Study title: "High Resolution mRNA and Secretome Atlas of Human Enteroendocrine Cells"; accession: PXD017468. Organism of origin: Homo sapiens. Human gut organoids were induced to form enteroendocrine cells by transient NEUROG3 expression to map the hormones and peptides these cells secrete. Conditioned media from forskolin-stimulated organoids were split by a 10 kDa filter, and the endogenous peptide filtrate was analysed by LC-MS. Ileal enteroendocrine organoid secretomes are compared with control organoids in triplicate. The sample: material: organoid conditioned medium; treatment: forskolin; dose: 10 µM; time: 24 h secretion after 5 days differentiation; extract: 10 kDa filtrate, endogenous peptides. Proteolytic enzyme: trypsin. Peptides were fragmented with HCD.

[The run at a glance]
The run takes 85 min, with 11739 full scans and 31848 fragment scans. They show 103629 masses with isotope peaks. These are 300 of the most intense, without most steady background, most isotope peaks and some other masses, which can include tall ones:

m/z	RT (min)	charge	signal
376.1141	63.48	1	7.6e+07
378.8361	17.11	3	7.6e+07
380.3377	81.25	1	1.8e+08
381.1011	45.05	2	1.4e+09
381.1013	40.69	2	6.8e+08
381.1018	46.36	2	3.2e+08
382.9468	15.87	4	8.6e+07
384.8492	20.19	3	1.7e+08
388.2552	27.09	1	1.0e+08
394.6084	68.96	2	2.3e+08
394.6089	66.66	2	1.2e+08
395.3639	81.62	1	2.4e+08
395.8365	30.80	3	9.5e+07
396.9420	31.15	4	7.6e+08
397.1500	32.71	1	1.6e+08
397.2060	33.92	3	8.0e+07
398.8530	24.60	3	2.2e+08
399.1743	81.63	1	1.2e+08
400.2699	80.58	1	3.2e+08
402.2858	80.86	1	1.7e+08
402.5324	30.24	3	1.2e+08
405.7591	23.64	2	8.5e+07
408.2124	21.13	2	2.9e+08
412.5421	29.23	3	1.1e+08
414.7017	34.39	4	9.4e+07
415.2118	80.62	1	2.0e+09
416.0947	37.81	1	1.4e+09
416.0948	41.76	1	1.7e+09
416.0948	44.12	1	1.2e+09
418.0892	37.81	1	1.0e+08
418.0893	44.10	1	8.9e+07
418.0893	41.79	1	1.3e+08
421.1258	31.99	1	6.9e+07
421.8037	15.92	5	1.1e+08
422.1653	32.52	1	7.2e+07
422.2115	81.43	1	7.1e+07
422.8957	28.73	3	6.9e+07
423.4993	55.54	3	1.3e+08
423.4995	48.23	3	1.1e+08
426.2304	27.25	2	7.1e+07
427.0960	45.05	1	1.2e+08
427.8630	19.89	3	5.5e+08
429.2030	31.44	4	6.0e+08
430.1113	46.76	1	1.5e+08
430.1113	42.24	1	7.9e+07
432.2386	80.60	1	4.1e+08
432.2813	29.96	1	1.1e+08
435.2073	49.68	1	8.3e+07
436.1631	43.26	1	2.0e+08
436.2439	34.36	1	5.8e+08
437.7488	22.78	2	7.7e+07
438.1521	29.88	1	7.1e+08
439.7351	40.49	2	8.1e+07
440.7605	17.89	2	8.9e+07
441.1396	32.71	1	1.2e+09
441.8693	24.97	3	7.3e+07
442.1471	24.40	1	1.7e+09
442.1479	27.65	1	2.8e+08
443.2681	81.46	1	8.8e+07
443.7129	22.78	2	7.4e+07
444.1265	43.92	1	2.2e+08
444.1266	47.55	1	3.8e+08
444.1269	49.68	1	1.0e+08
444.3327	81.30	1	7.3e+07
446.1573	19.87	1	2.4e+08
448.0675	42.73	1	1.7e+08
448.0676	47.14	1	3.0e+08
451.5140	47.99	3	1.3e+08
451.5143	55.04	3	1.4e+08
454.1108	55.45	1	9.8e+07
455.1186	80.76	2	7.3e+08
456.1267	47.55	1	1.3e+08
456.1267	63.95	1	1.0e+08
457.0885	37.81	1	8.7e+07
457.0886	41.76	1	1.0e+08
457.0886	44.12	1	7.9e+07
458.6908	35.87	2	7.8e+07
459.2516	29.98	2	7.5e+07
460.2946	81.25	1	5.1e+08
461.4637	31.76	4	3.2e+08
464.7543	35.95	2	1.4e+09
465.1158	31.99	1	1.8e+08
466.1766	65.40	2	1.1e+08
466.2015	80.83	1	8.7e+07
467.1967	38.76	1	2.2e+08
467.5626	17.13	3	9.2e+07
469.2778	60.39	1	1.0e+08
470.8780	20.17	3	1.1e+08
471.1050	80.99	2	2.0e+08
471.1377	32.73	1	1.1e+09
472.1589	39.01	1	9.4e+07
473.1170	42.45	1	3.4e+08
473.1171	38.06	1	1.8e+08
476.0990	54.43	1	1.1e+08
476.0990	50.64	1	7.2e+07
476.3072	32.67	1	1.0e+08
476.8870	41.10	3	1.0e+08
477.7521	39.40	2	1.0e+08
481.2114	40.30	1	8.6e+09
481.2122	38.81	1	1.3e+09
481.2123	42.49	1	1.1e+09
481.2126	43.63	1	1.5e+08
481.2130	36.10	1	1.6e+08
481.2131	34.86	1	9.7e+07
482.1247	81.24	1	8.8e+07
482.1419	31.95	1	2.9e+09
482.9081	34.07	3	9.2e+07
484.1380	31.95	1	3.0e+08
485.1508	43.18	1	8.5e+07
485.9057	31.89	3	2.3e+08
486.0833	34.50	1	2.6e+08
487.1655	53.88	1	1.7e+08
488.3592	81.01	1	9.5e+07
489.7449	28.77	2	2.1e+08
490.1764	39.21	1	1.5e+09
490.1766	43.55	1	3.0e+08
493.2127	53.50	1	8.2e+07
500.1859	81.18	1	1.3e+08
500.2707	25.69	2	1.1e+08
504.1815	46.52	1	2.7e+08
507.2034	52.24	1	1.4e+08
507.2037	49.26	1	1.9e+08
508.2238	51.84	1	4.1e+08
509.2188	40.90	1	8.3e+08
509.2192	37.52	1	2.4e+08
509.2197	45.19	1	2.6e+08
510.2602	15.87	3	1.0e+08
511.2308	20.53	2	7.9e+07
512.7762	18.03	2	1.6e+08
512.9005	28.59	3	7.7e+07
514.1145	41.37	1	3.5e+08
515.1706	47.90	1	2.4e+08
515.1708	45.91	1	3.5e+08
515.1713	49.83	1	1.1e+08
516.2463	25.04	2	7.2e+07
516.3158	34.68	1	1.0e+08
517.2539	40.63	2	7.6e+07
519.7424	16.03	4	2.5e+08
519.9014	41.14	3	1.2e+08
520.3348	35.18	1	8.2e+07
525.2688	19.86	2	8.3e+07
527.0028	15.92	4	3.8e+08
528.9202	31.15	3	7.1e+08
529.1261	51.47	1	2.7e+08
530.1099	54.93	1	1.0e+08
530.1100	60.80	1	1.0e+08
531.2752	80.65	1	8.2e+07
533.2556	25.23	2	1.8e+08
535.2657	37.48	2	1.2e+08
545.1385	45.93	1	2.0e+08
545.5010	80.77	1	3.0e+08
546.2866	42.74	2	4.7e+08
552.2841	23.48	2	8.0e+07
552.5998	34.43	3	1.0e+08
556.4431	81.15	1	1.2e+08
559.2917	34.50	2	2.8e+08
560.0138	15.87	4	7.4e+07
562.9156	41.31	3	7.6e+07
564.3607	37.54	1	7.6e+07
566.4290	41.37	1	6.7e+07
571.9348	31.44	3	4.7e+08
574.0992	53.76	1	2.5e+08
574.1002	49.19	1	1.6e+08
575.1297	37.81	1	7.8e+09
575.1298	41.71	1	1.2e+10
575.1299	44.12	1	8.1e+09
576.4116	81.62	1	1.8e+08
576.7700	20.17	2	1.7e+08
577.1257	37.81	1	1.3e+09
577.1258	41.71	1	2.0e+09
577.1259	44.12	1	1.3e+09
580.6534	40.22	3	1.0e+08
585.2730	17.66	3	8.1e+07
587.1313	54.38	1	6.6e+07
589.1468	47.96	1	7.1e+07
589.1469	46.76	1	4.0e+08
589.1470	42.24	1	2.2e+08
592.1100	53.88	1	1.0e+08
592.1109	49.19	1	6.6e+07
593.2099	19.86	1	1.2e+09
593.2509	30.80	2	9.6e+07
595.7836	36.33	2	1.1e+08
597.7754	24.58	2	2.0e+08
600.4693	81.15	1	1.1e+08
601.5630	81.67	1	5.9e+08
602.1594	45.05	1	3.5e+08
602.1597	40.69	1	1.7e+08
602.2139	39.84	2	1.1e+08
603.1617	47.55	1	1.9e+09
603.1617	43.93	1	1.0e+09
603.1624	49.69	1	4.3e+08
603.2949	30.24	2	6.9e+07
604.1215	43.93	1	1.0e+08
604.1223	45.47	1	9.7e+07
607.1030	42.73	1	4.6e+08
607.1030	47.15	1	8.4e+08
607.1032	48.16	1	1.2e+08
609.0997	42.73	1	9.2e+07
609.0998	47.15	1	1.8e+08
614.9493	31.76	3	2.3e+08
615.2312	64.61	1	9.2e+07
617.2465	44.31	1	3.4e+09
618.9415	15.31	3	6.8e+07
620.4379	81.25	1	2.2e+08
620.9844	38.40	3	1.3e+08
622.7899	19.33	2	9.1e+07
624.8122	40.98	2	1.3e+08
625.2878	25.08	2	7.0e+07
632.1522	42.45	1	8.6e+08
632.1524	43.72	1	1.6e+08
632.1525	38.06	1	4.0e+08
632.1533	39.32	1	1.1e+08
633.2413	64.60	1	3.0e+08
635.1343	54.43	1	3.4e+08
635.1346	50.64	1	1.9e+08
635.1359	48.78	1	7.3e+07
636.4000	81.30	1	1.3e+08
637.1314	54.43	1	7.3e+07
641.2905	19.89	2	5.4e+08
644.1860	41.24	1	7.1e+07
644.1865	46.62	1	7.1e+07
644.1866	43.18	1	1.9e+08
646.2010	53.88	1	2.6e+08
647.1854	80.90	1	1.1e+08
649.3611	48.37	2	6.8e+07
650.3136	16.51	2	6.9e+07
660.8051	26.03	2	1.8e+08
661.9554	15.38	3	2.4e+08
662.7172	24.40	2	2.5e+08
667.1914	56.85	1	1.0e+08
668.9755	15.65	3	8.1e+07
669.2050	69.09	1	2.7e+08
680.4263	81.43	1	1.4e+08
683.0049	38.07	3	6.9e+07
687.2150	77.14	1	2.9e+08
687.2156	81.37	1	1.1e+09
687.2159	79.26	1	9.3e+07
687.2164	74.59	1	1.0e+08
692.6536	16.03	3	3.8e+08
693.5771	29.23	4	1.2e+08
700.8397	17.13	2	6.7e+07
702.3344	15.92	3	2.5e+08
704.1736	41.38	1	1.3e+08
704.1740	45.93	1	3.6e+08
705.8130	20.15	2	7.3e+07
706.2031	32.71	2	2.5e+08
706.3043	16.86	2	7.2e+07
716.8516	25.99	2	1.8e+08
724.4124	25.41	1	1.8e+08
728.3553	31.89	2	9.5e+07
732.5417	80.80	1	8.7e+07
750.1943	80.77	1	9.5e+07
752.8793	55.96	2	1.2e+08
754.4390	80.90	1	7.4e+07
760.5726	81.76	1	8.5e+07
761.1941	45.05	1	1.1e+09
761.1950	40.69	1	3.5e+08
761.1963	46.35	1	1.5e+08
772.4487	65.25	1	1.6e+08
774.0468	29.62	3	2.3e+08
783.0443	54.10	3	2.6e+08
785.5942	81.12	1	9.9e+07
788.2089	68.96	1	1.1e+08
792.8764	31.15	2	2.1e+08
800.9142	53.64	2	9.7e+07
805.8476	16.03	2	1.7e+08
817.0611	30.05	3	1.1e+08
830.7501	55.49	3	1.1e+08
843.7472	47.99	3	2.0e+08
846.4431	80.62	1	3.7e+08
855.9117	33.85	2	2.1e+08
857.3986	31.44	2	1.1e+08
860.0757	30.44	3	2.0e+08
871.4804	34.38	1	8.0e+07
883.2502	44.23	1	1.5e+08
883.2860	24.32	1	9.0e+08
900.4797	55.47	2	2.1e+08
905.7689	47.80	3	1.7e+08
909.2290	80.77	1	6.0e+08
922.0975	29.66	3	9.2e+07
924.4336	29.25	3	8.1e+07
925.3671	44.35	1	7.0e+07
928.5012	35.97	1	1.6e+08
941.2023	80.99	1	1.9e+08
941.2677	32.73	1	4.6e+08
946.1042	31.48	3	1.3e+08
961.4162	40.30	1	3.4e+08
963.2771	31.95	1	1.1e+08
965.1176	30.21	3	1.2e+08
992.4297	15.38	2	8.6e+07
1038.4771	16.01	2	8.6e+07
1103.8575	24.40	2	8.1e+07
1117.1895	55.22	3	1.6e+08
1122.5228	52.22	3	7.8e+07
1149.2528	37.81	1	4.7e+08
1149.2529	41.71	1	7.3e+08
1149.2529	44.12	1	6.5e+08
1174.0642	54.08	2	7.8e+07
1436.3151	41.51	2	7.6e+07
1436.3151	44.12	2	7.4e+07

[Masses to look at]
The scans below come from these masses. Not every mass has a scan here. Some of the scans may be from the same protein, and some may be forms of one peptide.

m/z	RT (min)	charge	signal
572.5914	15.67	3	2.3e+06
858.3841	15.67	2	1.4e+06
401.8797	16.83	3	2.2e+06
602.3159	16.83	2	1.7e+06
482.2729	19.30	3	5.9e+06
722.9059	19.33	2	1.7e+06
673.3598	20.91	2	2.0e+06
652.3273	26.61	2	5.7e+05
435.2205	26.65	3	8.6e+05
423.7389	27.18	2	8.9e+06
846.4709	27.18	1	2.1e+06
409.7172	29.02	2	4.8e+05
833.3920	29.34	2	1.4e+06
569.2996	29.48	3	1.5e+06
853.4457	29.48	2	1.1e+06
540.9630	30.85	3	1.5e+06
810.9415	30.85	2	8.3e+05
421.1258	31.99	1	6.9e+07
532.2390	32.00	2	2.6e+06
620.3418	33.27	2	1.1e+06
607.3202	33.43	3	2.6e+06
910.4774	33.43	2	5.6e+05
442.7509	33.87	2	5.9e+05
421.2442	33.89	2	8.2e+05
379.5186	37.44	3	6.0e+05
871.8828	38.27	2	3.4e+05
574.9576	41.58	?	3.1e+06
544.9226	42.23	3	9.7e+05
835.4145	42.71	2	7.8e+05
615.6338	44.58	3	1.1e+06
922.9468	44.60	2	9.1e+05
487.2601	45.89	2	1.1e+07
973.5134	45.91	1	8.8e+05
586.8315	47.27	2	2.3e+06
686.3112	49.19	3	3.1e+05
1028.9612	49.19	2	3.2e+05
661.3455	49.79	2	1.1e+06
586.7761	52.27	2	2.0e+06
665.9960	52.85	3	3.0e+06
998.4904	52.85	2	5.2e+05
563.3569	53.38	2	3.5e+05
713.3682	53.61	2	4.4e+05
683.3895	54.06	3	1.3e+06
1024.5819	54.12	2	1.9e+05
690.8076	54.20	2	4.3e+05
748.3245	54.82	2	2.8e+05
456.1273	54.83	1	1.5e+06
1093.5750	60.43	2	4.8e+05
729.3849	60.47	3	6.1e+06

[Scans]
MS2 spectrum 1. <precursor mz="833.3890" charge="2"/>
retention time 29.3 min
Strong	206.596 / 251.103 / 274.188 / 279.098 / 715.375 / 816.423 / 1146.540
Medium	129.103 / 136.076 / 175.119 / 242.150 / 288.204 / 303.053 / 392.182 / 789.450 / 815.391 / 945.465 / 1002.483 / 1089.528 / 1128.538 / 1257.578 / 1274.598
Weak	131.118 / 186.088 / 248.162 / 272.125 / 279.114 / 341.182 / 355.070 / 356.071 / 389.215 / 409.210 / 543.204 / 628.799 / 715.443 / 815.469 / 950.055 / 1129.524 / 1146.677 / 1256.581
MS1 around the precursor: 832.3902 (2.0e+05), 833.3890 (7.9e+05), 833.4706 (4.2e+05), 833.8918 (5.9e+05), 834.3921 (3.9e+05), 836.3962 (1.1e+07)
Ions assigned: y1 (175.119); y2 (274.188); y3 (389.215); y6 (715.375); y7 (816.423); y8 (945.465); y9 (1002.483); y10 (1089.528); y11 (1146.540); y12 (1274.598); b2 (279.098); b3 (392.182); y11-H2O (1128.538); y11-NH3 (1129.524); y12-H2O (1256.581); y12-NH3 (1257.578); y12-H2O++ (628.799); a2 (251.103); int. QG (186.088); int. LQ (242.150); immonium Y (136.076)
Potential peptides:
  DYLQGSGETPQTDVR (99%)
Protein: Neutral alpha-glucosidase AB (GANAB, Q14697)

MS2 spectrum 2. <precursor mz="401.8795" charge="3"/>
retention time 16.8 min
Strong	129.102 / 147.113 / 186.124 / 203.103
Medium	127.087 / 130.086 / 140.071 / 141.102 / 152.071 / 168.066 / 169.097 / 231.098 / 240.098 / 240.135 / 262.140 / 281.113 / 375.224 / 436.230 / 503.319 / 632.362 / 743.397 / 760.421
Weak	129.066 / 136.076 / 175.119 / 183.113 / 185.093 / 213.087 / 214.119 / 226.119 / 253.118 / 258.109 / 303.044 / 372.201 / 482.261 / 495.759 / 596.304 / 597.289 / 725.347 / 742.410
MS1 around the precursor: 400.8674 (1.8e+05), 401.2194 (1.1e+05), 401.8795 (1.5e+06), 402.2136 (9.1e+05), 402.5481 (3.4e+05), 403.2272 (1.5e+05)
Ions assigned: y1 (147.113); y2 (262.140); y3 (375.224); y4 (503.319); y5 (632.362); y6 (760.421); y8++ (495.759); b2 (214.119); y1-H2O (129.102); y1-NH3 (130.086); y6-H2O (742.410); y6-NH3 (743.397); y6-NH3++ (372.201); y7-H2O++ (436.230); a2 (186.124); int. TE-CO (203.103); int. TE-H2O (213.087); int. TE (231.098); int. EQ-H2O (240.098); int. EQ (258.109)
Potential peptides:
  NVTEQEKIDK (99%)
Protein: Alpha-enolase (ENO1, P06733)

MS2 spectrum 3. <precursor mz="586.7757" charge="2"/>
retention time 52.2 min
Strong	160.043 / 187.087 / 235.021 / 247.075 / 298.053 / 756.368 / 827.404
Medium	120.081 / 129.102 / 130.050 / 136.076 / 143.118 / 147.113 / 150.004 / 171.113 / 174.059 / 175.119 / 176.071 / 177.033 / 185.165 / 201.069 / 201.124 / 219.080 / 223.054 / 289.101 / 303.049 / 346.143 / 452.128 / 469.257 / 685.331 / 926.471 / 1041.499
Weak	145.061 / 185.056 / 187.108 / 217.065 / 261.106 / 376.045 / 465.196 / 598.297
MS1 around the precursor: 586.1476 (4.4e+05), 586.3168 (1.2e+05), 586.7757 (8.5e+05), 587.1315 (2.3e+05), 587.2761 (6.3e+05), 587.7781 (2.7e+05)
Ions assigned: y1 (175.119); y3 (469.257); y4 (598.297); y5 (685.331); y6 (756.368); y7 (827.404); y8 (926.471); y9 (1041.499); b2 (247.075); b3 (346.143); a2 (219.080); int. VA-CO (143.118); int. VA (171.113); immonium F (120.081)
Potential peptides:
  MDVAASEFFR (99%)
Protein: Alpha-enolase (ENO1, P06733)

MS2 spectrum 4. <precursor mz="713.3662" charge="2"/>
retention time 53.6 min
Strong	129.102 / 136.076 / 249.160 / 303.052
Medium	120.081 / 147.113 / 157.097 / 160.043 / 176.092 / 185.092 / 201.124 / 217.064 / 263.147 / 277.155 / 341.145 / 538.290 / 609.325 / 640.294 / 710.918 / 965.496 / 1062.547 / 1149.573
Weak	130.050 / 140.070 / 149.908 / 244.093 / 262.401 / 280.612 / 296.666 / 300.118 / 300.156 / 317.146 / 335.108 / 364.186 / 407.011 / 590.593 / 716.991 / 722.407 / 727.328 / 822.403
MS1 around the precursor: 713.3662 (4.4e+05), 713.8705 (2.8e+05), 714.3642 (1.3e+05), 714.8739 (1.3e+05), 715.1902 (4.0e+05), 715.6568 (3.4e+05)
Ions assigned: y1 (147.113); y4 (538.290); y5 (609.325); y6 (722.407); y8 (965.496); y9 (1062.547); y10 (1149.573); b2 (277.155); b3 (364.186); y1-H2O (129.102); a2 (249.160); int. SP-CO (157.097); int. SP (185.092); int. IS (201.124); int. DQ (244.093); int. SPD (300.118); int. LAD (300.156); int. PDQ (341.145); int. PDQLAD (640.294); immonium Y (136.076)
Potential peptides:
  YISPDQLADLYK (99%)
Protein: Alpha-enolase (ENO1, P06733)

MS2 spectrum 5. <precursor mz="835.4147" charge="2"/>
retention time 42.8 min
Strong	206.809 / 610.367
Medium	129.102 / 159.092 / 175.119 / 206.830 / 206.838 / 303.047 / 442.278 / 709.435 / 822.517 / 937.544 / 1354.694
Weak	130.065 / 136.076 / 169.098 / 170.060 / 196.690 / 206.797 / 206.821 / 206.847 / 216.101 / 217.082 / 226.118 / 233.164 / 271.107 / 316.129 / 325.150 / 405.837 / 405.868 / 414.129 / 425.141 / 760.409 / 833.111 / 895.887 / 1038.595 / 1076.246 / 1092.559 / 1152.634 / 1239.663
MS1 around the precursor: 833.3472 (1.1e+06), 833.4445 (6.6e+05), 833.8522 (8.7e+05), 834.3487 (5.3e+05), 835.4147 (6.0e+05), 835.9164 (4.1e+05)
Ions assigned: y1 (175.119); y4 (442.278); y6 (610.367); y7 (709.435); y8 (822.517); y9 (937.544); y10 (1038.595); y11 (1152.634); y12 (1239.663); y13 (1354.694); b2 (316.129); int. PA (169.098); int. TD (217.082); immonium W (159.092)
Potential peptides:
  WEDSNTDLVPAPAVR (99%)
Protein: Growth/differentiation factor 15 (GDF15, Q99988)

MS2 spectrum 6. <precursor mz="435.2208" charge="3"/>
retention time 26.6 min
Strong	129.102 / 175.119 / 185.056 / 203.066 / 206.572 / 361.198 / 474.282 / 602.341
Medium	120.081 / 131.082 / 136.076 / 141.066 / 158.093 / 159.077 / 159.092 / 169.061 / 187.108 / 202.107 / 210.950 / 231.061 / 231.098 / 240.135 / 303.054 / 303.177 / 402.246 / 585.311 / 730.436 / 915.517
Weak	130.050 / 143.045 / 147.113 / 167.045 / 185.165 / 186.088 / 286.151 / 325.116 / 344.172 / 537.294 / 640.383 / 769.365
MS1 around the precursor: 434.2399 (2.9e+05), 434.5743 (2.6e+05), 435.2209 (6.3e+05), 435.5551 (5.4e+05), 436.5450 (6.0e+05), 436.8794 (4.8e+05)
Ions assigned: y1 (175.119); y2 (361.198); y3 (474.282); y4 (602.341); y5 (730.436); y7 (915.517); y9++ (537.294); b2 (231.061); y1-NH3 (158.093); y2-NH3 (344.172); y4-NH3 (585.311); a2 (203.066); int. GT-CO (131.082); int. GT-H2O (141.066); int. GT (159.077); int. GQ (186.088); immonium W (159.092)
Potential peptides:
  DDGTGQKQIWR (99%)
Protein: Gelsolin (GSN, P06396)

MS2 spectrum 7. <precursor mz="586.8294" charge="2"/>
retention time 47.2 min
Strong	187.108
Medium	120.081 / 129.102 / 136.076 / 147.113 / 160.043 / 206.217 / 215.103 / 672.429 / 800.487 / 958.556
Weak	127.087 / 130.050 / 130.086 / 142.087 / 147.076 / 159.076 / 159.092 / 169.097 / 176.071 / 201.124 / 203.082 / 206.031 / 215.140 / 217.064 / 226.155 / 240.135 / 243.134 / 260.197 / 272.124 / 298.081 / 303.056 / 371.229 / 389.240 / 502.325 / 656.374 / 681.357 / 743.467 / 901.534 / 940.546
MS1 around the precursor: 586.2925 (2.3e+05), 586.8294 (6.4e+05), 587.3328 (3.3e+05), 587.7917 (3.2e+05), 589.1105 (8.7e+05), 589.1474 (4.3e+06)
Ions assigned: y1 (147.113); y2 (260.197); y3 (389.240); y4 (502.325); y6 (672.429); y7 (743.467); y8 (800.487); y9 (901.534); y10 (958.556); b2 (215.103); b3 (272.124); y1-H2O (129.102); y1-NH3 (130.086); y3-H2O (371.229); y10-H2O (940.546); a2 (187.108); int. GT (159.076); int. LE-CO (215.140); int. LE (243.134)
Potential peptides:
  DVGTGAGLLEIK (99%)
Protein: T-complex protein 1 subunit gamma (CCT3, P49368)

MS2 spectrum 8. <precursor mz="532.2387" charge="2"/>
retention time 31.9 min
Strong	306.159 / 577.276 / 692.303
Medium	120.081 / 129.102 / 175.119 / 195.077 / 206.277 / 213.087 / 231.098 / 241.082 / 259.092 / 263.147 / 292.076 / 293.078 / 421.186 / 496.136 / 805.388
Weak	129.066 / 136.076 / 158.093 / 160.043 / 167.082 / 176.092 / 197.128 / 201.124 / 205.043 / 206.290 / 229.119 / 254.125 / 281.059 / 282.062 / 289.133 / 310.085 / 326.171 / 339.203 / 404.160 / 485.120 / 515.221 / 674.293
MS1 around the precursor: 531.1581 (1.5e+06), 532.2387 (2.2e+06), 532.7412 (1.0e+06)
Ions assigned: y1 (175.119); y2 (306.159); y3 (421.186); y5 (577.276); y6 (692.303); y7 (805.388); b2 (259.092); y1-NH3 (158.093); y2-NH3 (289.133); y3-NH3 (404.160); y6-H2O (674.293); b2-H2O (241.082); a2 (231.098); int. ID-CO (201.124); int. ID (229.119)
Potential peptides:
  EEIDGVDMR (90%)
Protein: Cell migration-inducing and hyaluronan-binding protein (CEMIP, Q8WUJ3)

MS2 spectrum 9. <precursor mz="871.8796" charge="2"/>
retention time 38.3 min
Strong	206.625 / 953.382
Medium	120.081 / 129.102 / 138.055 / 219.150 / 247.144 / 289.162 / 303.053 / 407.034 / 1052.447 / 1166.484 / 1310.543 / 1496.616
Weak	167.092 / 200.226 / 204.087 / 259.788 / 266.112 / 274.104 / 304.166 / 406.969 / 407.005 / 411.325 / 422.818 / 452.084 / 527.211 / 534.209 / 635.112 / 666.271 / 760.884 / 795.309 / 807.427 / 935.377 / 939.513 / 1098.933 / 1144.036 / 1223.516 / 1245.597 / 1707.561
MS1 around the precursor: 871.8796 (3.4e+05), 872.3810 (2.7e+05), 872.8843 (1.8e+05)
Ions assigned: y2 (289.162); y5 (666.271); y6 (795.309); y8 (953.382); y9 (1052.447); y10 (1166.484); y11 (1223.516); y12 (1310.543); y14 (1496.616); b2 (247.144); b3 (304.166); y8-H2O (935.377); a2 (219.150); int. GES (274.104); immonium F (120.081)
Potential peptides:
  FVGESGNVGTEMMDNR (99%)
Protein: Cell migration-inducing and hyaluronan-binding protein (CEMIP, Q8WUJ3)

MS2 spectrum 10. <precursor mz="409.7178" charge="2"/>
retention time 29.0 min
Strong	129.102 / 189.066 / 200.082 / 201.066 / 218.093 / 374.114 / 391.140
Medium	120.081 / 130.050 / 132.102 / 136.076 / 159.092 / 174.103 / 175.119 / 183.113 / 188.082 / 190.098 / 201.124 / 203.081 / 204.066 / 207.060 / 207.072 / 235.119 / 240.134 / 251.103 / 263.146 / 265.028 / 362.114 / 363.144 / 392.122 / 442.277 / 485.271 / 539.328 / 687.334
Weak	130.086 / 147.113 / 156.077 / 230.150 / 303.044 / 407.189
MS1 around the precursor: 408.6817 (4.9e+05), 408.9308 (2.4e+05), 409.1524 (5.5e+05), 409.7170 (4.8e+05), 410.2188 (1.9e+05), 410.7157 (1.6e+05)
Ions assigned: y1 (132.102); b5 (485.271); b7 (687.334)
Potential peptides:
  GGEKISDL (30%)
Protein: Cell migration-inducing and hyaluronan-binding protein (CEMIP, Q8WUJ3), if the peptide is right

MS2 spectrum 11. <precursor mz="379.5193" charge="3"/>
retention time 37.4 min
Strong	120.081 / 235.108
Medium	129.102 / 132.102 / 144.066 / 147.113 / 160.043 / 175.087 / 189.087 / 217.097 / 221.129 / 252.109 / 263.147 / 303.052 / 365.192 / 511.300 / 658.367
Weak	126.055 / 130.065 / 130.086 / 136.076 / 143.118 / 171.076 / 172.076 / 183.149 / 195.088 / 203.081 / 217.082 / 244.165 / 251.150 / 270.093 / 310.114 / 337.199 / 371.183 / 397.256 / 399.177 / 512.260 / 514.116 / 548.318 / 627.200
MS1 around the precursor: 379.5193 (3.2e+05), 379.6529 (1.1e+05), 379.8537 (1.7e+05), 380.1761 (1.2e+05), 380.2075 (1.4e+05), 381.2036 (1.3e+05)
Ions assigned: y1 (147.113); y3 (397.256); y5 (511.300); y6 (658.367); y1-H2O (129.102); y1-NH3 (130.086); a2 (235.108); int. DT-CO (189.087); int. GH (195.088); int. DT (217.082); int. HI (251.150); int. GGH (252.109); int. GGHI (365.192); int. FGGH (399.177); immonium F (120.081)
Potential peptides:
  DFDTFGGHIK (75%)
Protein: Cell migration-inducing and hyaluronan-binding protein (CEMIP, Q8WUJ3), if the peptide is right

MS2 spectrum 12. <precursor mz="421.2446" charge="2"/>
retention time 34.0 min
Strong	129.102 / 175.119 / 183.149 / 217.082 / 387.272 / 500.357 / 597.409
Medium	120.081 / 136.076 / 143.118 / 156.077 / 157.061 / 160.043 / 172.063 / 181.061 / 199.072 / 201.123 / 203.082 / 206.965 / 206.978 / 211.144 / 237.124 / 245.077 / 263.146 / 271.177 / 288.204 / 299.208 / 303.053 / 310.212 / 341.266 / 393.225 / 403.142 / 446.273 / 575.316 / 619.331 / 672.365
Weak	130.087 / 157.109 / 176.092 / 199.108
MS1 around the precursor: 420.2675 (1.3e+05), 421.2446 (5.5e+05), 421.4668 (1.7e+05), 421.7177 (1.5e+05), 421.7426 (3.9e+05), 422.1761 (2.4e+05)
Ions assigned: y1 (175.119); y2 (288.204); y3 (387.272); y4 (500.357); y5 (597.409); y5++ (299.208); b2 (245.077); y1-H2O (157.109); y2-NH3 (271.177); a2 (217.082); int. PIV (310.212)
Potential peptides:
  DEPIVLR (99%)
Protein: Cell migration-inducing and hyaluronan-binding protein (CEMIP, Q8WUJ3)

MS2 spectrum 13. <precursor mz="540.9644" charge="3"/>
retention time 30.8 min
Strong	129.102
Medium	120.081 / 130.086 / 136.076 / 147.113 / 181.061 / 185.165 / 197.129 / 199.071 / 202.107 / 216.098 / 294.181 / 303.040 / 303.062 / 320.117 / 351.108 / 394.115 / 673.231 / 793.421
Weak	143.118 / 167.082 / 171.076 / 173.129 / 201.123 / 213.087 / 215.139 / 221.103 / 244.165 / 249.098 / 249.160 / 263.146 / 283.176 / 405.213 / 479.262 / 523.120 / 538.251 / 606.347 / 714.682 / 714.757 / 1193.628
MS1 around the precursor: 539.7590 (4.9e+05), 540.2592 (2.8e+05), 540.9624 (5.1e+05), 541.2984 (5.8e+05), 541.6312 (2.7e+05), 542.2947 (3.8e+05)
Ions assigned: y1 (147.113); y2 (294.181); y4 (479.262); y7 (793.421); y11 (1193.628); b2 (216.098); y1-H2O (129.102); y1-NH3 (130.086); b2-NH3 (199.071); immonium F (120.081)
Potential peptides:
  SQVISNAKNTVQGFK (90%)
Protein: Heat shock 70 kDa protein 4 (HSPA4, P34932)

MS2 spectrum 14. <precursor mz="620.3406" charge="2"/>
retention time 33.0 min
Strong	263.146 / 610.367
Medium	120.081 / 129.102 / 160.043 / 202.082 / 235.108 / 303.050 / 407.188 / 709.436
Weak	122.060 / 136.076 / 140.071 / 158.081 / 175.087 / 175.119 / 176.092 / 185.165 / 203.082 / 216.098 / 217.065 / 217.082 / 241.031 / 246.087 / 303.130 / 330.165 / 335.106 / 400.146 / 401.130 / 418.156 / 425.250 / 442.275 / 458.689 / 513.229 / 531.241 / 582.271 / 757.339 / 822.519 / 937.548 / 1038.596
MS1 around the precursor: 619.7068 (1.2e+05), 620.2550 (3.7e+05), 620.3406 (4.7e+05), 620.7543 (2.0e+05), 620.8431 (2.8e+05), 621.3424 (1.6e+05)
Relative to scan 5, the neutral mass is about 430.15 Da lighter. Shared peaks include that scan's y1, y4, y6, y7, y8, y9 and y10.
Ions assigned: y1 (175.119); y4 (442.275); y6 (610.367); y7 (709.436); y8 (822.519); y9 (937.548); y10 (1038.596); b2 (202.082); b3 (303.130); b4 (418.156); b5 (531.241); y4-NH3 (425.250); b4-H2O (400.146); b4-NH3 (401.130); b5-H2O (513.229); int. NT (216.098); int. TD (217.082); int. TDL (330.165)
Potential peptides:
  SNTDLVPAPAVR (99%)
Protein: Growth/differentiation factor 15 (GDF15, Q99988)

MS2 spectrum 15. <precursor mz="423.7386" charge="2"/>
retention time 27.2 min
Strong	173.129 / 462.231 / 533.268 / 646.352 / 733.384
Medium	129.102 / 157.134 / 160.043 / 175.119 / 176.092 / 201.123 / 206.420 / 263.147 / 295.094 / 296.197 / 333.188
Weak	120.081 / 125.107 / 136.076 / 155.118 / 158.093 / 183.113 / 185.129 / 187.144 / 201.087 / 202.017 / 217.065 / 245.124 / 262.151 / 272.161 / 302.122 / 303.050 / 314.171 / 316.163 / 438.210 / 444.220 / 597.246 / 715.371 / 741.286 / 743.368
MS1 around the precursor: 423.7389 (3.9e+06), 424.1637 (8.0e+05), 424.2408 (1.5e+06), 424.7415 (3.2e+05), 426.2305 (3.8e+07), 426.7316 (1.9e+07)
Ions assigned: y1 (175.119); y2 (262.151); y3 (333.188); y4 (462.231); y5 (533.268); y6 (646.352); y7 (733.384); b2 (201.123); y1-NH3 (158.093); y2-NH3 (245.124); y3-NH3 (316.163); y4-H2O (444.220); y7-H2O (715.371); b2-H2O (183.113); b3-H2O (296.197); a2 (173.129); int. LA-CO (157.134); int. LA (185.129); int. AE (201.087); int. SLA (272.161); int. LAE (314.171)
Potential peptides:
  LSLAEASR (99%)
Protein: Growth/differentiation factor 15 (GDF15, Q99988)

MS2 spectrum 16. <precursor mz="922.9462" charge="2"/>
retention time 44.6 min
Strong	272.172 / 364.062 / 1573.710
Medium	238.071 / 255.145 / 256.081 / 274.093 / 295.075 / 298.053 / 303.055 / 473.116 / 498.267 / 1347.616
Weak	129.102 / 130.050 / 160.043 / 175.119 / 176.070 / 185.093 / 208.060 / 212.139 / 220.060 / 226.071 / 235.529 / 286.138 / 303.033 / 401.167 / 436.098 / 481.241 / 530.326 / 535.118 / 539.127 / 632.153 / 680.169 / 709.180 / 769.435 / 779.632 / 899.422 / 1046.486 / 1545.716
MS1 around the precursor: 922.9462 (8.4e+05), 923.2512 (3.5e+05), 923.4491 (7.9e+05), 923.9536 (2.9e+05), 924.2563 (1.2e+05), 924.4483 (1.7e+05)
Ions assigned: y1 (175.119); y2 (272.172); y4 (498.267); y8 (899.422); y9 (1046.486); b2 (185.093); b3 (286.138); b4 (401.167); b12 (1347.616); b14 (1573.710); y2-NH3 (255.145); y4-NH3 (481.241); a14 (1545.716)
Potential peptides:
  [Acetyl]-AATDLERFSNAEPEPR (99%)
Protein: Septin-8 (SEPTIN8, Q92599)

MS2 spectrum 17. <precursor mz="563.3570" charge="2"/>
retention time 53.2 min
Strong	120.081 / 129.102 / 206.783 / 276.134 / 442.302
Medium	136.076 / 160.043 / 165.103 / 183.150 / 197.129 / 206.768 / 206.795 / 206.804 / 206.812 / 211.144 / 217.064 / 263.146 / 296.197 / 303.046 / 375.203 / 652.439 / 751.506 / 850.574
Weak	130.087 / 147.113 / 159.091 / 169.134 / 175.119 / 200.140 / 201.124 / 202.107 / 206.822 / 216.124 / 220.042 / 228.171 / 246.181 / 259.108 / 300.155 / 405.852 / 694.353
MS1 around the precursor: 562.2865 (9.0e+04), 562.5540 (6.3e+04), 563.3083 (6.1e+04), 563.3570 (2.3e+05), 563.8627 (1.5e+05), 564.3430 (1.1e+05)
Ions assigned: y1 (147.113); y2 (246.181); y4 (442.302); y6 (652.439); y7 (751.506); y8 (850.574); b2 (276.134); b3 (375.203); y1-H2O (129.102); y1-NH3 (130.087); y2-H2O (228.171); b2-NH3 (259.108); int. VVP (296.197); immonium F (120.081)
Potential peptides:
  FQVVPIPVVK (99%)
Protein: Cell migration-inducing and hyaluronan-binding protein (CEMIP, Q8WUJ3)

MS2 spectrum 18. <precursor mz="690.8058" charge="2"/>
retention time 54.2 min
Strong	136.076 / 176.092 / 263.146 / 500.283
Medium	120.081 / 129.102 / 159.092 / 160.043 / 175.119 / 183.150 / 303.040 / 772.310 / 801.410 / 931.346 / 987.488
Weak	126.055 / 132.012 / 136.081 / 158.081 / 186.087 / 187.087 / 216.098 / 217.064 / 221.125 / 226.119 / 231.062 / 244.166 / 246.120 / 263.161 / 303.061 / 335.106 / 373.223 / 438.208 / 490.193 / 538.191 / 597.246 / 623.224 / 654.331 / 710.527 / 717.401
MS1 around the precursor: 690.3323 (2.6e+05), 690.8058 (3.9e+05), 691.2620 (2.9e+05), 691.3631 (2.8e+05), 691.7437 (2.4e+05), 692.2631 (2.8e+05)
Ions assigned: y1 (175.119); y4 (500.283); y7 (801.410); y8 (987.488); b2 (231.062); immonium Y (136.076); immonium W (159.092)
Potential peptides:
  DDYWSVDPLDR (99%)
Protein: Gelsolin (GSN, P06396)

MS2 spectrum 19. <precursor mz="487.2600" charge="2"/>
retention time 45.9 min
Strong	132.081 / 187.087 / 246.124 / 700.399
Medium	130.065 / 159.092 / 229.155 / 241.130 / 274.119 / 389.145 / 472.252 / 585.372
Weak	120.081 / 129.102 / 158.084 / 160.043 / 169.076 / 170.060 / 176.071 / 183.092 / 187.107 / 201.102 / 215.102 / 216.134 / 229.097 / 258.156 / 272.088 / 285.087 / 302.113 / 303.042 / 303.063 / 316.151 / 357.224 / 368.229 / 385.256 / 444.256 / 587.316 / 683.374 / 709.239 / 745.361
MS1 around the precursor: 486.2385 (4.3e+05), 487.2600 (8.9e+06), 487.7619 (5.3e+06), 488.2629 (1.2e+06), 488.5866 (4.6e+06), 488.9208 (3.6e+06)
Ions assigned: y2 (229.155); y3 (385.256); y5 (585.372); y6 (700.399); b2 (274.119); b3 (389.145); b6 (745.361); y3-NH3 (368.229); y6-NH3 (683.374); a2 (246.124); int. DV-CO (187.107); int. DV (215.102); int. TR (258.156); int. WD (302.113); int. DVT (316.151); int. VTR (357.224); int. DVTR (472.252); immonium W (159.092)
Potential peptides:
  SWDVTRPL (90%)
Protein: Growth/differentiation factor 15 (GDF15, Q99988)

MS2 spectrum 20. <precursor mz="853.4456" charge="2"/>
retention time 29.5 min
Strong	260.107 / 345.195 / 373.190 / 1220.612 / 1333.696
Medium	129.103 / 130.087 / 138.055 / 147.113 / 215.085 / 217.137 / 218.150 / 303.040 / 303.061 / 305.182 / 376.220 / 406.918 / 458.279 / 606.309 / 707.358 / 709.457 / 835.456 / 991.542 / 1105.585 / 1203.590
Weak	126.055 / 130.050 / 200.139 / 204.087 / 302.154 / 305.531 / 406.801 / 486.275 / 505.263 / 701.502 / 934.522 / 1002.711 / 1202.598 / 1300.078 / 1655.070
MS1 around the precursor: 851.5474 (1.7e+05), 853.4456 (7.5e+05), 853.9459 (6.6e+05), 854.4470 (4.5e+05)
Ions assigned: y1 (147.113); y2 (218.150); y3 (305.182); y4 (376.220); y5 (505.263); y6 (606.309); y7 (707.358); y8 (835.456); y9 (934.522); y10 (991.542); y11 (1105.585); y12 (1220.612); y13 (1333.696); b3 (260.107); b4 (373.190); b5 (486.275); y1-H2O (129.103); y1-NH3 (130.087); y2-H2O (200.139); y12-H2O (1202.598); y12-NH3 (1203.590); a4 (345.195); a5 (458.279); int. GMI (302.154)
Potential peptides:
  AGMIIDNGVKTTEASAK (99%)
Protein: Cell migration-inducing and hyaluronan-binding protein (CEMIP, Q8WUJ3)

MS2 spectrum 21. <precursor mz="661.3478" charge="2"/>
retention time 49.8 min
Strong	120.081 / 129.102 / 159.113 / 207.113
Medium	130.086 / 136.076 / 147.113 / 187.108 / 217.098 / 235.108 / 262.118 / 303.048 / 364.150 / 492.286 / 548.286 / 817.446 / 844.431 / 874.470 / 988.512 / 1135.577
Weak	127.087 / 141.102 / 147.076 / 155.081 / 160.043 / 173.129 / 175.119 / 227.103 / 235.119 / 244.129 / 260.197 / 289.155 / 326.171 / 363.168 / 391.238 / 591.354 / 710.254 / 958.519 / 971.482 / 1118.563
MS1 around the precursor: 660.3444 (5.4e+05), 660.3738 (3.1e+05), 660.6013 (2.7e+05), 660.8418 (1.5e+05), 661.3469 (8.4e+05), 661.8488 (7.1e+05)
Ions assigned: y1 (147.113); y2 (260.197); y3 (391.238); y4 (492.286); y5 (591.354); y7 (817.446); y8 (874.470); y9 (988.512); y10 (1135.577); b2 (187.108); y1-H2O (129.102); y1-NH3 (130.086); y9-NH3 (971.482); y10-NH3 (1118.563); a2 (159.113); int. GP-CO (127.087); int. GP (155.081); int. PE (227.103); int. FN (262.118); int. PEV (326.171); immonium F (120.081)
Potential peptides:
  SVFNGPEVTMLK (99%)
Protein: Neutral alpha-glucosidase AB (GANAB, Q14697)

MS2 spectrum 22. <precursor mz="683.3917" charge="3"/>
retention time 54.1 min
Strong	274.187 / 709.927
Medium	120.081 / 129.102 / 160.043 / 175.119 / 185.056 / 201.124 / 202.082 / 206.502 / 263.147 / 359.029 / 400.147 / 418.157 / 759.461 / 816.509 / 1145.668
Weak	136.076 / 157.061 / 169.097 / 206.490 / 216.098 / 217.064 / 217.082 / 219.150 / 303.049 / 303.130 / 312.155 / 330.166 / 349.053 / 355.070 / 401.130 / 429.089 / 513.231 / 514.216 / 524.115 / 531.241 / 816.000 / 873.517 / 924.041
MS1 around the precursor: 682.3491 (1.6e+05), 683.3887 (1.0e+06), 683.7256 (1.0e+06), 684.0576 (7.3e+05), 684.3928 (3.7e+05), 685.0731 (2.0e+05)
Against scan 14, the neutral mass is about 808.49 Da heavier. The peaks in common include scan 14's b2, b3, b4, b5 and y1.
Ions assigned: y1 (175.119); y2 (274.187); y13++ (709.927); y14++ (759.461); y15++ (816.000); y16++ (873.517); y17++ (924.041); b2 (202.082); b3 (303.130); b4 (418.157); b5 (531.241); b2-NH3 (185.056); b4-H2O (400.147); b4-NH3 (401.130); b5-H2O (513.231); b5-NH3 (514.216); int. PA (169.097); int. NT (216.098); int. TD (217.082); int. TDL-H2O (312.155); int. TDL (330.166)
Potential peptides:
  SNTDLVPAPAVRILTPEVR (90%)
Protein: Growth/differentiation factor 15 (GDF15, Q99988)

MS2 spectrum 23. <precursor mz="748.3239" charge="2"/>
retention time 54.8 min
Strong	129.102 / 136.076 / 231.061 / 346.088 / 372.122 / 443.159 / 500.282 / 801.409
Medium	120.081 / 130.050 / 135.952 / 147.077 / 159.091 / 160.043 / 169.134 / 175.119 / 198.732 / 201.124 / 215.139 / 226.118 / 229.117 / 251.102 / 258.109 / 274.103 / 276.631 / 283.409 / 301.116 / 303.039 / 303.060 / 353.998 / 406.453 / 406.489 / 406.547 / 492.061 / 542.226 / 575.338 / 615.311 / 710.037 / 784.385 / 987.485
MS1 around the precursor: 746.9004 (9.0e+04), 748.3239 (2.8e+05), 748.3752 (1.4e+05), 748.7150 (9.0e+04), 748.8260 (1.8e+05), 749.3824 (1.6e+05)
Against scan 18, the neutral mass is about 115.04 Da heavier. Recurring here: scan 18's b2, y1, y4, y7 and y8.
Ions assigned: y1 (175.119); y4 (500.282); y5 (615.311); y7 (801.409); y8 (987.485); b2 (231.061); b3 (346.088); y7-NH3 (784.385); int. LD-CO (201.124); int. LD (229.117); immonium Y (136.076); immonium W (159.091)
Potential peptides:
  DDDYWSVDPLDR (99%)
Protein: Gelsolin (GSN, P06396)

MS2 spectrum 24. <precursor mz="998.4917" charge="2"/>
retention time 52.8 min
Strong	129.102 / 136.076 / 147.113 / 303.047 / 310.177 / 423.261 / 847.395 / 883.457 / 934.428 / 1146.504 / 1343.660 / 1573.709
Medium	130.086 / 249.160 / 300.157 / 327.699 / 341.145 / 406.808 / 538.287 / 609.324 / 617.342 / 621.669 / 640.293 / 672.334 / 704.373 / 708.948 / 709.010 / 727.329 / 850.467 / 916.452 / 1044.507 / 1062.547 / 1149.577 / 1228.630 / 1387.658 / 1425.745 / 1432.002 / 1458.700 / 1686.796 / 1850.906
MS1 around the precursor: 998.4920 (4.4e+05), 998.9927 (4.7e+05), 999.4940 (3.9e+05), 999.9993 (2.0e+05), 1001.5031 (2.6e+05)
Against scan 4, this peptide measures about 570.25 Da heavier. Shared peaks include scan 4's y1, y4, y5, y9 and y10. Moved by the same mass: that scan's b2 to 847.395 (b7 here), b3 to 934.428 (b8 here).
Ions assigned: y1 (147.113); y2 (310.177); y3 (423.261); y4 (538.287); y5 (609.324); y7 (850.467); y9 (1062.547); y10 (1149.577); y15++ (883.457); b7 (847.395); b8 (934.428); b10 (1146.504); b12 (1387.658); b13 (1458.700); b14 (1573.709); b15 (1686.796); y1-H2O (129.102); y1-NH3 (130.086); int. LAD (300.157); int. PDQ (341.145); int. PSRYI (617.342); int. PDQLAD (640.293); int. PSRYIS (704.373); immonium Y (136.076)
Potential peptides:
  DDPSRYISPDQLADLYK (99%)
Protein: Alpha-enolase (ENO1, P06733)

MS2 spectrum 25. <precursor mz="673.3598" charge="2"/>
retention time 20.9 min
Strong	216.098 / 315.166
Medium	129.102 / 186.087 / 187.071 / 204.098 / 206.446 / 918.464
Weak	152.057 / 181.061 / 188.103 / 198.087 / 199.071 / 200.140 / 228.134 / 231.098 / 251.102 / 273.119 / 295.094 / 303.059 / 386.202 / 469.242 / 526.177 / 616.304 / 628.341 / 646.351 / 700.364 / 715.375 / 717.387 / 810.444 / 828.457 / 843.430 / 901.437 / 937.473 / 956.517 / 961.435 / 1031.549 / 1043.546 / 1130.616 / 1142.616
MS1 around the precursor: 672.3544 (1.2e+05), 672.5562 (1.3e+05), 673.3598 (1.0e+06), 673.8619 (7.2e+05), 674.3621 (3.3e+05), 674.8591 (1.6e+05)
Relative to scan 13, the neutral mass is about 275.17 Da lighter. The peaks in common include scan 13's b2. Moved by the same mass: that scan's y4 to 204.098 (y2 here), y11 to 918.464 (y9 here).
Ions assigned: y2 (204.098); y6 (646.351); y7 (717.387); y9 (918.464); y10 (1031.549); y11 (1130.616); b2 (216.098); b3 (315.166); b7 (700.364); b8 (828.457); b10 (1043.546); b11 (1142.616); y2-H2O (186.087); y2-NH3 (187.071); y4-H2O (386.202); y6-H2O (628.341); y9-NH3 (901.437); b2-H2O (198.087); b2-NH3 (199.071); b8-H2O (810.444); a2 (188.103); int. AK (200.140); int. QV (228.134); int. SNA (273.119)
Potential peptides:
  SQVISNAKNTVQG (99%)
Protein: Heat shock 70 kDa protein 4 (HSPA4, P34932)

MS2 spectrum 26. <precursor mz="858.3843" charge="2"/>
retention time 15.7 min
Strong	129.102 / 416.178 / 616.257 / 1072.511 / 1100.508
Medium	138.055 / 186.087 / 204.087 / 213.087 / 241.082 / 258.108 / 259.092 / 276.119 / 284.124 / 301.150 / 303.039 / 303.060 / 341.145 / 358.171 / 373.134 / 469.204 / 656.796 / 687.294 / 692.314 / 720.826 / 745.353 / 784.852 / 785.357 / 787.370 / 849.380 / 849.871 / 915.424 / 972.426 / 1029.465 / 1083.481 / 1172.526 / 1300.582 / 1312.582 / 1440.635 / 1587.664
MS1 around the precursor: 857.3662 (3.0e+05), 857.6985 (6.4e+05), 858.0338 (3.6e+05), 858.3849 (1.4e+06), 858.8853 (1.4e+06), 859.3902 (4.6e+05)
Ions assigned: y2 (276.119); y6 (616.257); y7 (687.294); y12 (1172.526); y13 (1300.582); y16 (1587.664); b3 (301.150); b4 (416.178); b7 (787.370); b8 (915.424); b10 (1029.465); b11 (1100.508); b13 (1312.582); b13++ (656.796); b14++ (692.314); b15 (1440.635); b15++ (720.826); b16++ (784.852); y2-H2O (258.108); y2-NH3 (259.092); b3-NH3 (284.124); b11-NH3 (1083.481); a11 (1072.511); prec-H2O++ (849.380); prec-NH3++ (849.871); int. QG (186.087); int. PD (213.087); int. GAPD (341.145); int. PDAGQ (469.204); b16++ iso1 (785.357)
Potential peptides:
  KGDDQSRQGGAPDAGQE (99%)
Protein: T-complex protein 1 subunit gamma (CCT3, P49368)

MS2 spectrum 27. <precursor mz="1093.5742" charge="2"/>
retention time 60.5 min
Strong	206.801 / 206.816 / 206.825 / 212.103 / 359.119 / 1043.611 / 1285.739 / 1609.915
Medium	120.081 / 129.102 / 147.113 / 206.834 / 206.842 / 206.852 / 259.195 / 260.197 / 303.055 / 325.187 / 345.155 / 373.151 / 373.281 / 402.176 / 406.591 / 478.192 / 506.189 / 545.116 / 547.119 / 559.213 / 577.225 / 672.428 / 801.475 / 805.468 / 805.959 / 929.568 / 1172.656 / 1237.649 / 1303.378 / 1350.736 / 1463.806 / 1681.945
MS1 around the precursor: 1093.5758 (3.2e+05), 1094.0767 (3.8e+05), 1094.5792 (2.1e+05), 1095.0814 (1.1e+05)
Ions assigned: y1 (147.113); y2 (260.197); y3 (373.281); y6 (672.428); y7 (801.475); y8 (929.568); y9 (1043.611); y10 (1172.656); y11 (1285.739); y14 (1609.915); y14++ (805.468); b4 (359.119); b5 (506.189); b6 (577.225); y1-H2O (129.102); b6-H2O (559.213); a5 (478.192); int. PN (212.103); int. PNI (325.187); immonium F (120.081)
Potential peptides:
  DEGGFAPNILENKEGLELLK (99%)
Protein: Alpha-enolase (ENO1, P06733)

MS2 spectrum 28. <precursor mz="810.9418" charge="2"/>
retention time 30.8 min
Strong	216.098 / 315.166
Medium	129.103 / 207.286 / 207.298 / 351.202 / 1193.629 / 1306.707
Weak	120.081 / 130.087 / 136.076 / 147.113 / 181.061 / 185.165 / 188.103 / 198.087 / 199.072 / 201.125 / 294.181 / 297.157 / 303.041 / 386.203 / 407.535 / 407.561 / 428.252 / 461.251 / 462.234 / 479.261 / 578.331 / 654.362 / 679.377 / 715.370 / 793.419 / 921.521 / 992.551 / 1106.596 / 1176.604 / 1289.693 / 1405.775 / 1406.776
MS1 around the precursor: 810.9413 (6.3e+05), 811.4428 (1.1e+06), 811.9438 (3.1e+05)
The same neutral mass as scan 13, at another charge and at about the same time. Shared peaks include scan 13's b2, y1, y2, y4, y7 and y11.
Ions assigned: y1 (147.113); y2 (294.181); y3 (351.202); y4 (479.261); y5 (578.331); y6 (679.377); y7 (793.419); y8 (921.521); y9 (992.551); y10 (1106.596); y11 (1193.629); y12 (1306.707); y13 (1405.775); b2 (216.098); b3 (315.166); b4 (428.252); y1-H2O (129.103); y1-NH3 (130.087); y4-H2O (461.251); y4-NH3 (462.234); y11-NH3 (1176.604); y12-NH3 (1289.693); b2-H2O (198.087); b2-NH3 (199.072); b3-H2O (297.157); a2 (188.103); int. IS (201.125); int. ISNA (386.203); immonium F (120.081); y13 iso1 (1406.776)
Potential peptides:
  SQVISNAKNTVQGFK (99%)
Protein: Heat shock 70 kDa protein 4 (HSPA4, P34932)

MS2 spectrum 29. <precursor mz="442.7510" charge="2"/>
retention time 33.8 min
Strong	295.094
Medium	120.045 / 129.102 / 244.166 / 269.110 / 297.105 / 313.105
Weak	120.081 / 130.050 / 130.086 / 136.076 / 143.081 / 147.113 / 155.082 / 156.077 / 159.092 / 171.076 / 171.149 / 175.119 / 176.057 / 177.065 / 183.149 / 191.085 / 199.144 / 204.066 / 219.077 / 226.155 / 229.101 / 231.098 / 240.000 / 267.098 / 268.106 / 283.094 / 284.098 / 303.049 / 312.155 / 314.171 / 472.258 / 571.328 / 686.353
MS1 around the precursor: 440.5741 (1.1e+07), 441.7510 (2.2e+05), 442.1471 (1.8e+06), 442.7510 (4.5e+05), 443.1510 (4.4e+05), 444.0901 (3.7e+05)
Ions assigned: y1 (147.113); y2 (244.166); y4 (472.258); y5 (571.328); y6 (686.353); b2 (199.144); b3 (314.171); y1-H2O (129.102); y1-NH3 (130.086); y2-H2O (226.155); a2 (171.149)
Potential peptides:
  VVDVPMPK (80%)
Protein: Cell migration-inducing and hyaluronan-binding protein (CEMIP, Q8WUJ3), if the peptide is right

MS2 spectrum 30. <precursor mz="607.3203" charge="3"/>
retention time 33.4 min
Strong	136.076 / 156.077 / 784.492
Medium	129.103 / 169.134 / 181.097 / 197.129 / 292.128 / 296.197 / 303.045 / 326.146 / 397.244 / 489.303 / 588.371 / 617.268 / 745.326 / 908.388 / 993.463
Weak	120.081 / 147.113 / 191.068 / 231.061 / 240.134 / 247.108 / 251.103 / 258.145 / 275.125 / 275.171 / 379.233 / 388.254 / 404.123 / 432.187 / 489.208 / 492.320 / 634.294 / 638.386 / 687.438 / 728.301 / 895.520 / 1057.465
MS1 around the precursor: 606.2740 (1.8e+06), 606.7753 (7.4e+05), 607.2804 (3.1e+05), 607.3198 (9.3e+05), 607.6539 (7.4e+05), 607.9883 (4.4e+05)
Ions assigned: y1 (147.113); y2 (275.171); y3 (388.254); y4 (489.303); y5 (588.371); y6 (687.438); y7 (784.492); b3 (326.146); b4 (489.208); b5 (617.268); b6 (745.326); b7 (908.388); y1-H2O (129.103); y2-NH3 (258.145); y8-NH3 (895.520); b6-NH3 (728.301); int. PV-CO (169.134); int. PV (197.129); int. YQ (292.128); int. PVV (296.197); int. PVVT (397.244); int. PVVTLQ (638.386); immonium Y (136.076)
Potential peptides:
  STHYQQYQPVVTLQK (99%)
Protein: Cell migration-inducing and hyaluronan-binding protein (CEMIP, Q8WUJ3)

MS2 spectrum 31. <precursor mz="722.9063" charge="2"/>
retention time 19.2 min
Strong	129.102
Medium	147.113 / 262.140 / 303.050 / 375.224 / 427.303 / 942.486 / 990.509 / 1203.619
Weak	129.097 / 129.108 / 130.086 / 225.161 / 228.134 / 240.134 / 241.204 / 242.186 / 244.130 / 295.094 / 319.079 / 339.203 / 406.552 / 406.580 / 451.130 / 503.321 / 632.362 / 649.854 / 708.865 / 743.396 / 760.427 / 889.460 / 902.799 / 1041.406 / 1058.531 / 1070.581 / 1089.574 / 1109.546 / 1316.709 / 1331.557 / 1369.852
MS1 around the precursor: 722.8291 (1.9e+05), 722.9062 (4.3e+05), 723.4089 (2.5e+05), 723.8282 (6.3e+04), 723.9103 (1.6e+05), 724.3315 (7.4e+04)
Against scan 2, the neutral mass is about 241.18 Da heavier. Shared peaks include that scan's y1, y2, y3, y4, y5 and y6.
Ions assigned: y1 (147.113); y2 (262.140); y3 (375.224); y4 (503.321); y5 (632.362); y6 (760.427); y7 (889.460); y8 (990.509); y9 (1089.574); y10 (1203.619); y11 (1316.709); b2 (242.186); b8 (942.486); b9 (1070.581); b11++ (649.854); y1-H2O (129.102); y1-NH3 (130.086); y2-H2O (244.130); y6-NH3 (743.396); b2-NH3 (225.161); b3-NH3 (339.203); int. LN (228.134)
Potential peptides:
  KLNVTEQEKIDK (99%)
Protein: Alpha-enolase (ENO1, P06733)

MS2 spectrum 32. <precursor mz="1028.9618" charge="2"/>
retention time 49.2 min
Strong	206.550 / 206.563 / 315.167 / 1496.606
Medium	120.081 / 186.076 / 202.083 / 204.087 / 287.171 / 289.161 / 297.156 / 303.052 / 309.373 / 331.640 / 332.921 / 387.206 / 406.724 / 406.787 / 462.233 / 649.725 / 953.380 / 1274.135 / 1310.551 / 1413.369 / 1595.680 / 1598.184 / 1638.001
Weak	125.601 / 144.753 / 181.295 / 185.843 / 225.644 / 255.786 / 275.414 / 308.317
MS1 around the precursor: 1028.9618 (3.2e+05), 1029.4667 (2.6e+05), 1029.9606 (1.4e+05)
Relative to scan 9, this peptide measures about 314.16 Da heavier. The peaks in common include that scan's y2, y8, y12 and y14.
Ions assigned: y2 (289.161); y8 (953.380); y12 (1310.551); y14 (1496.606); y15 (1595.680); b2 (202.083); b3 (315.167); b4 (462.233); b3-H2O (297.156); a3 (287.171); immonium F (120.081)
Potential peptides:
  NSLFVGESGNVGTEMMDNR (90%)
Protein: Cell migration-inducing and hyaluronan-binding protein (CEMIP, Q8WUJ3)

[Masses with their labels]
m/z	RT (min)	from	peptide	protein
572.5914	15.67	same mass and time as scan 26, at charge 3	KGDDQSRQGGAPDAGQE	CCT3
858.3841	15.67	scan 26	KGDDQSRQGGAPDAGQE	CCT3
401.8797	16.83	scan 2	NVTEQEKIDK	ENO1
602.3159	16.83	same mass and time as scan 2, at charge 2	NVTEQEKIDK	ENO1
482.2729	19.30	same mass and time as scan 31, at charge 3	KLNVTEQEKIDK	ENO1
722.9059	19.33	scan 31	KLNVTEQEKIDK	ENO1
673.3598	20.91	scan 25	SQVISNAKNTVQG	HSPA4
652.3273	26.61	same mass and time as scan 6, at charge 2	DDGTGQKQIWR	GSN
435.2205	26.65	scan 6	DDGTGQKQIWR	GSN
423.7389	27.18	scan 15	LSLAEASR	GDF15
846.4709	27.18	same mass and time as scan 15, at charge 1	LSLAEASR	GDF15
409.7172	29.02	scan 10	GGEKISDL (only a guess)	CEMIP, if the peptide is right
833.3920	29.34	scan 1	DYLQGSGETPQTDVR	GANAB
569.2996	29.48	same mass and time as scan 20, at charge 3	AGMIIDNGVKTTEASAK	CEMIP
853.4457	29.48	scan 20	AGMIIDNGVKTTEASAK	CEMIP
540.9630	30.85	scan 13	SQVISNAKNTVQGFK	HSPA4
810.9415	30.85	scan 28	SQVISNAKNTVQGFK	HSPA4
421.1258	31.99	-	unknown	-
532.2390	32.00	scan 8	EEIDGVDMR	CEMIP
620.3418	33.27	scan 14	SNTDLVPAPAVR	GDF15
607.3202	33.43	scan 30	STHYQQYQPVVTLQK	CEMIP
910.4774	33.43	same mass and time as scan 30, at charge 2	STHYQQYQPVVTLQK	CEMIP
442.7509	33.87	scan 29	VVDVPMPK (uncertain)	CEMIP, if the peptide is right
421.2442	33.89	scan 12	DEPIVLR	CEMIP
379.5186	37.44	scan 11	DFDTFGGHIK (uncertain)	CEMIP, if the peptide is right
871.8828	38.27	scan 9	FVGESGNVGTEMMDNR	CEMIP
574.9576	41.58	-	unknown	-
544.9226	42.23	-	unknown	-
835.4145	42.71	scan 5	WEDSNTDLVPAPAVR	GDF15
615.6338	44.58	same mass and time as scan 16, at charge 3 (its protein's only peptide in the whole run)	[Acetyl]-AATDLERFSNAEPEPR	SEPTIN8 (rests on one peptide)
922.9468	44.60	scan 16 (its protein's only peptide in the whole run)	[Acetyl]-AATDLERFSNAEPEPR	SEPTIN8 (rests on one peptide)
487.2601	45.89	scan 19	SWDVTRPL	GDF15
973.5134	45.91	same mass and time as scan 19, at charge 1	SWDVTRPL	GDF15
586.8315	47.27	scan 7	DVGTGAGLLEIK	CCT3
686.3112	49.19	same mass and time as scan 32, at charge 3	NSLFVGESGNVGTEMMDNR	CEMIP
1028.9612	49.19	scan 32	NSLFVGESGNVGTEMMDNR	CEMIP
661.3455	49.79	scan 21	SVFNGPEVTMLK	GANAB
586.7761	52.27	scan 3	MDVAASEFFR	ENO1
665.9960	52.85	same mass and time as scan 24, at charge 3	DDPSRYISPDQLADLYK	ENO1
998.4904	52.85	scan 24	DDPSRYISPDQLADLYK	ENO1
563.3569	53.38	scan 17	FQVVPIPVVK	CEMIP
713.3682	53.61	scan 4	YISPDQLADLYK	ENO1
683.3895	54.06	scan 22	SNTDLVPAPAVRILTPEVR	GDF15
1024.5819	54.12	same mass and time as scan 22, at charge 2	SNTDLVPAPAVRILTPEVR	GDF15
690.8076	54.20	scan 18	DDYWSVDPLDR	GSN
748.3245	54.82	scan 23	DDDYWSVDPLDR	GSN
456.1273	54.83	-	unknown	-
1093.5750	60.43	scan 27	DEGGFAPNILENKEGLELLK	ENO1
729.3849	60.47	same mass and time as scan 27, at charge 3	DEGGFAPNILENKEGLELLK	ENO1

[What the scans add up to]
- Scans 1 and 21: 2 peptides of Neutral alpha-glucosidase AB (GANAB, Q14697). These scans cover residues 340-354 and 547-558 of its 944 residues.
- Scans 2, 3, 4, 24, 27 and 31: 6 peptides of Alpha-enolase (ENO1, P06733). These scans cover residues 81-92, 209-228, 244-253 and 265-281 of its 434 residues.
- Scans 5, 14, 15, 19 and 22: 5 peptides of Growth/differentiation factor 15 (GDF15, Q99988). These scans cover residues 30-37, 73-94 and 134-141 of its 308 residues.
- Scans 6, 18 and 23: 3 peptides of Gelsolin (GSN, P06396). These scans cover residues 441-451 and 764-775 of its 782 residues.
- Scans 7 and 26: 2 peptides of T-complex protein 1 subunit gamma (CCT3, P49368). These scans cover residues 342-353 and 529-545 of its 545 residues.
- Scans 8, 9, 12, 17, 20, 30 and 32: 7 peptides of Cell migration-inducing and hyaluronan-binding protein (CEMIP, Q8WUJ3). These scans cover residues 89-95, 480-488, 735-751, 835-853, 1037-1051 and 1348-1357 of its 1361 residues. Scans 10, 11 and 29 may belong here too.
- Scans 13, 25 and 28: 2 peptides of Heat shock 70 kDa protein 4 (HSPA4, P34932). These scans cover residues 54-68 of its 840 residues.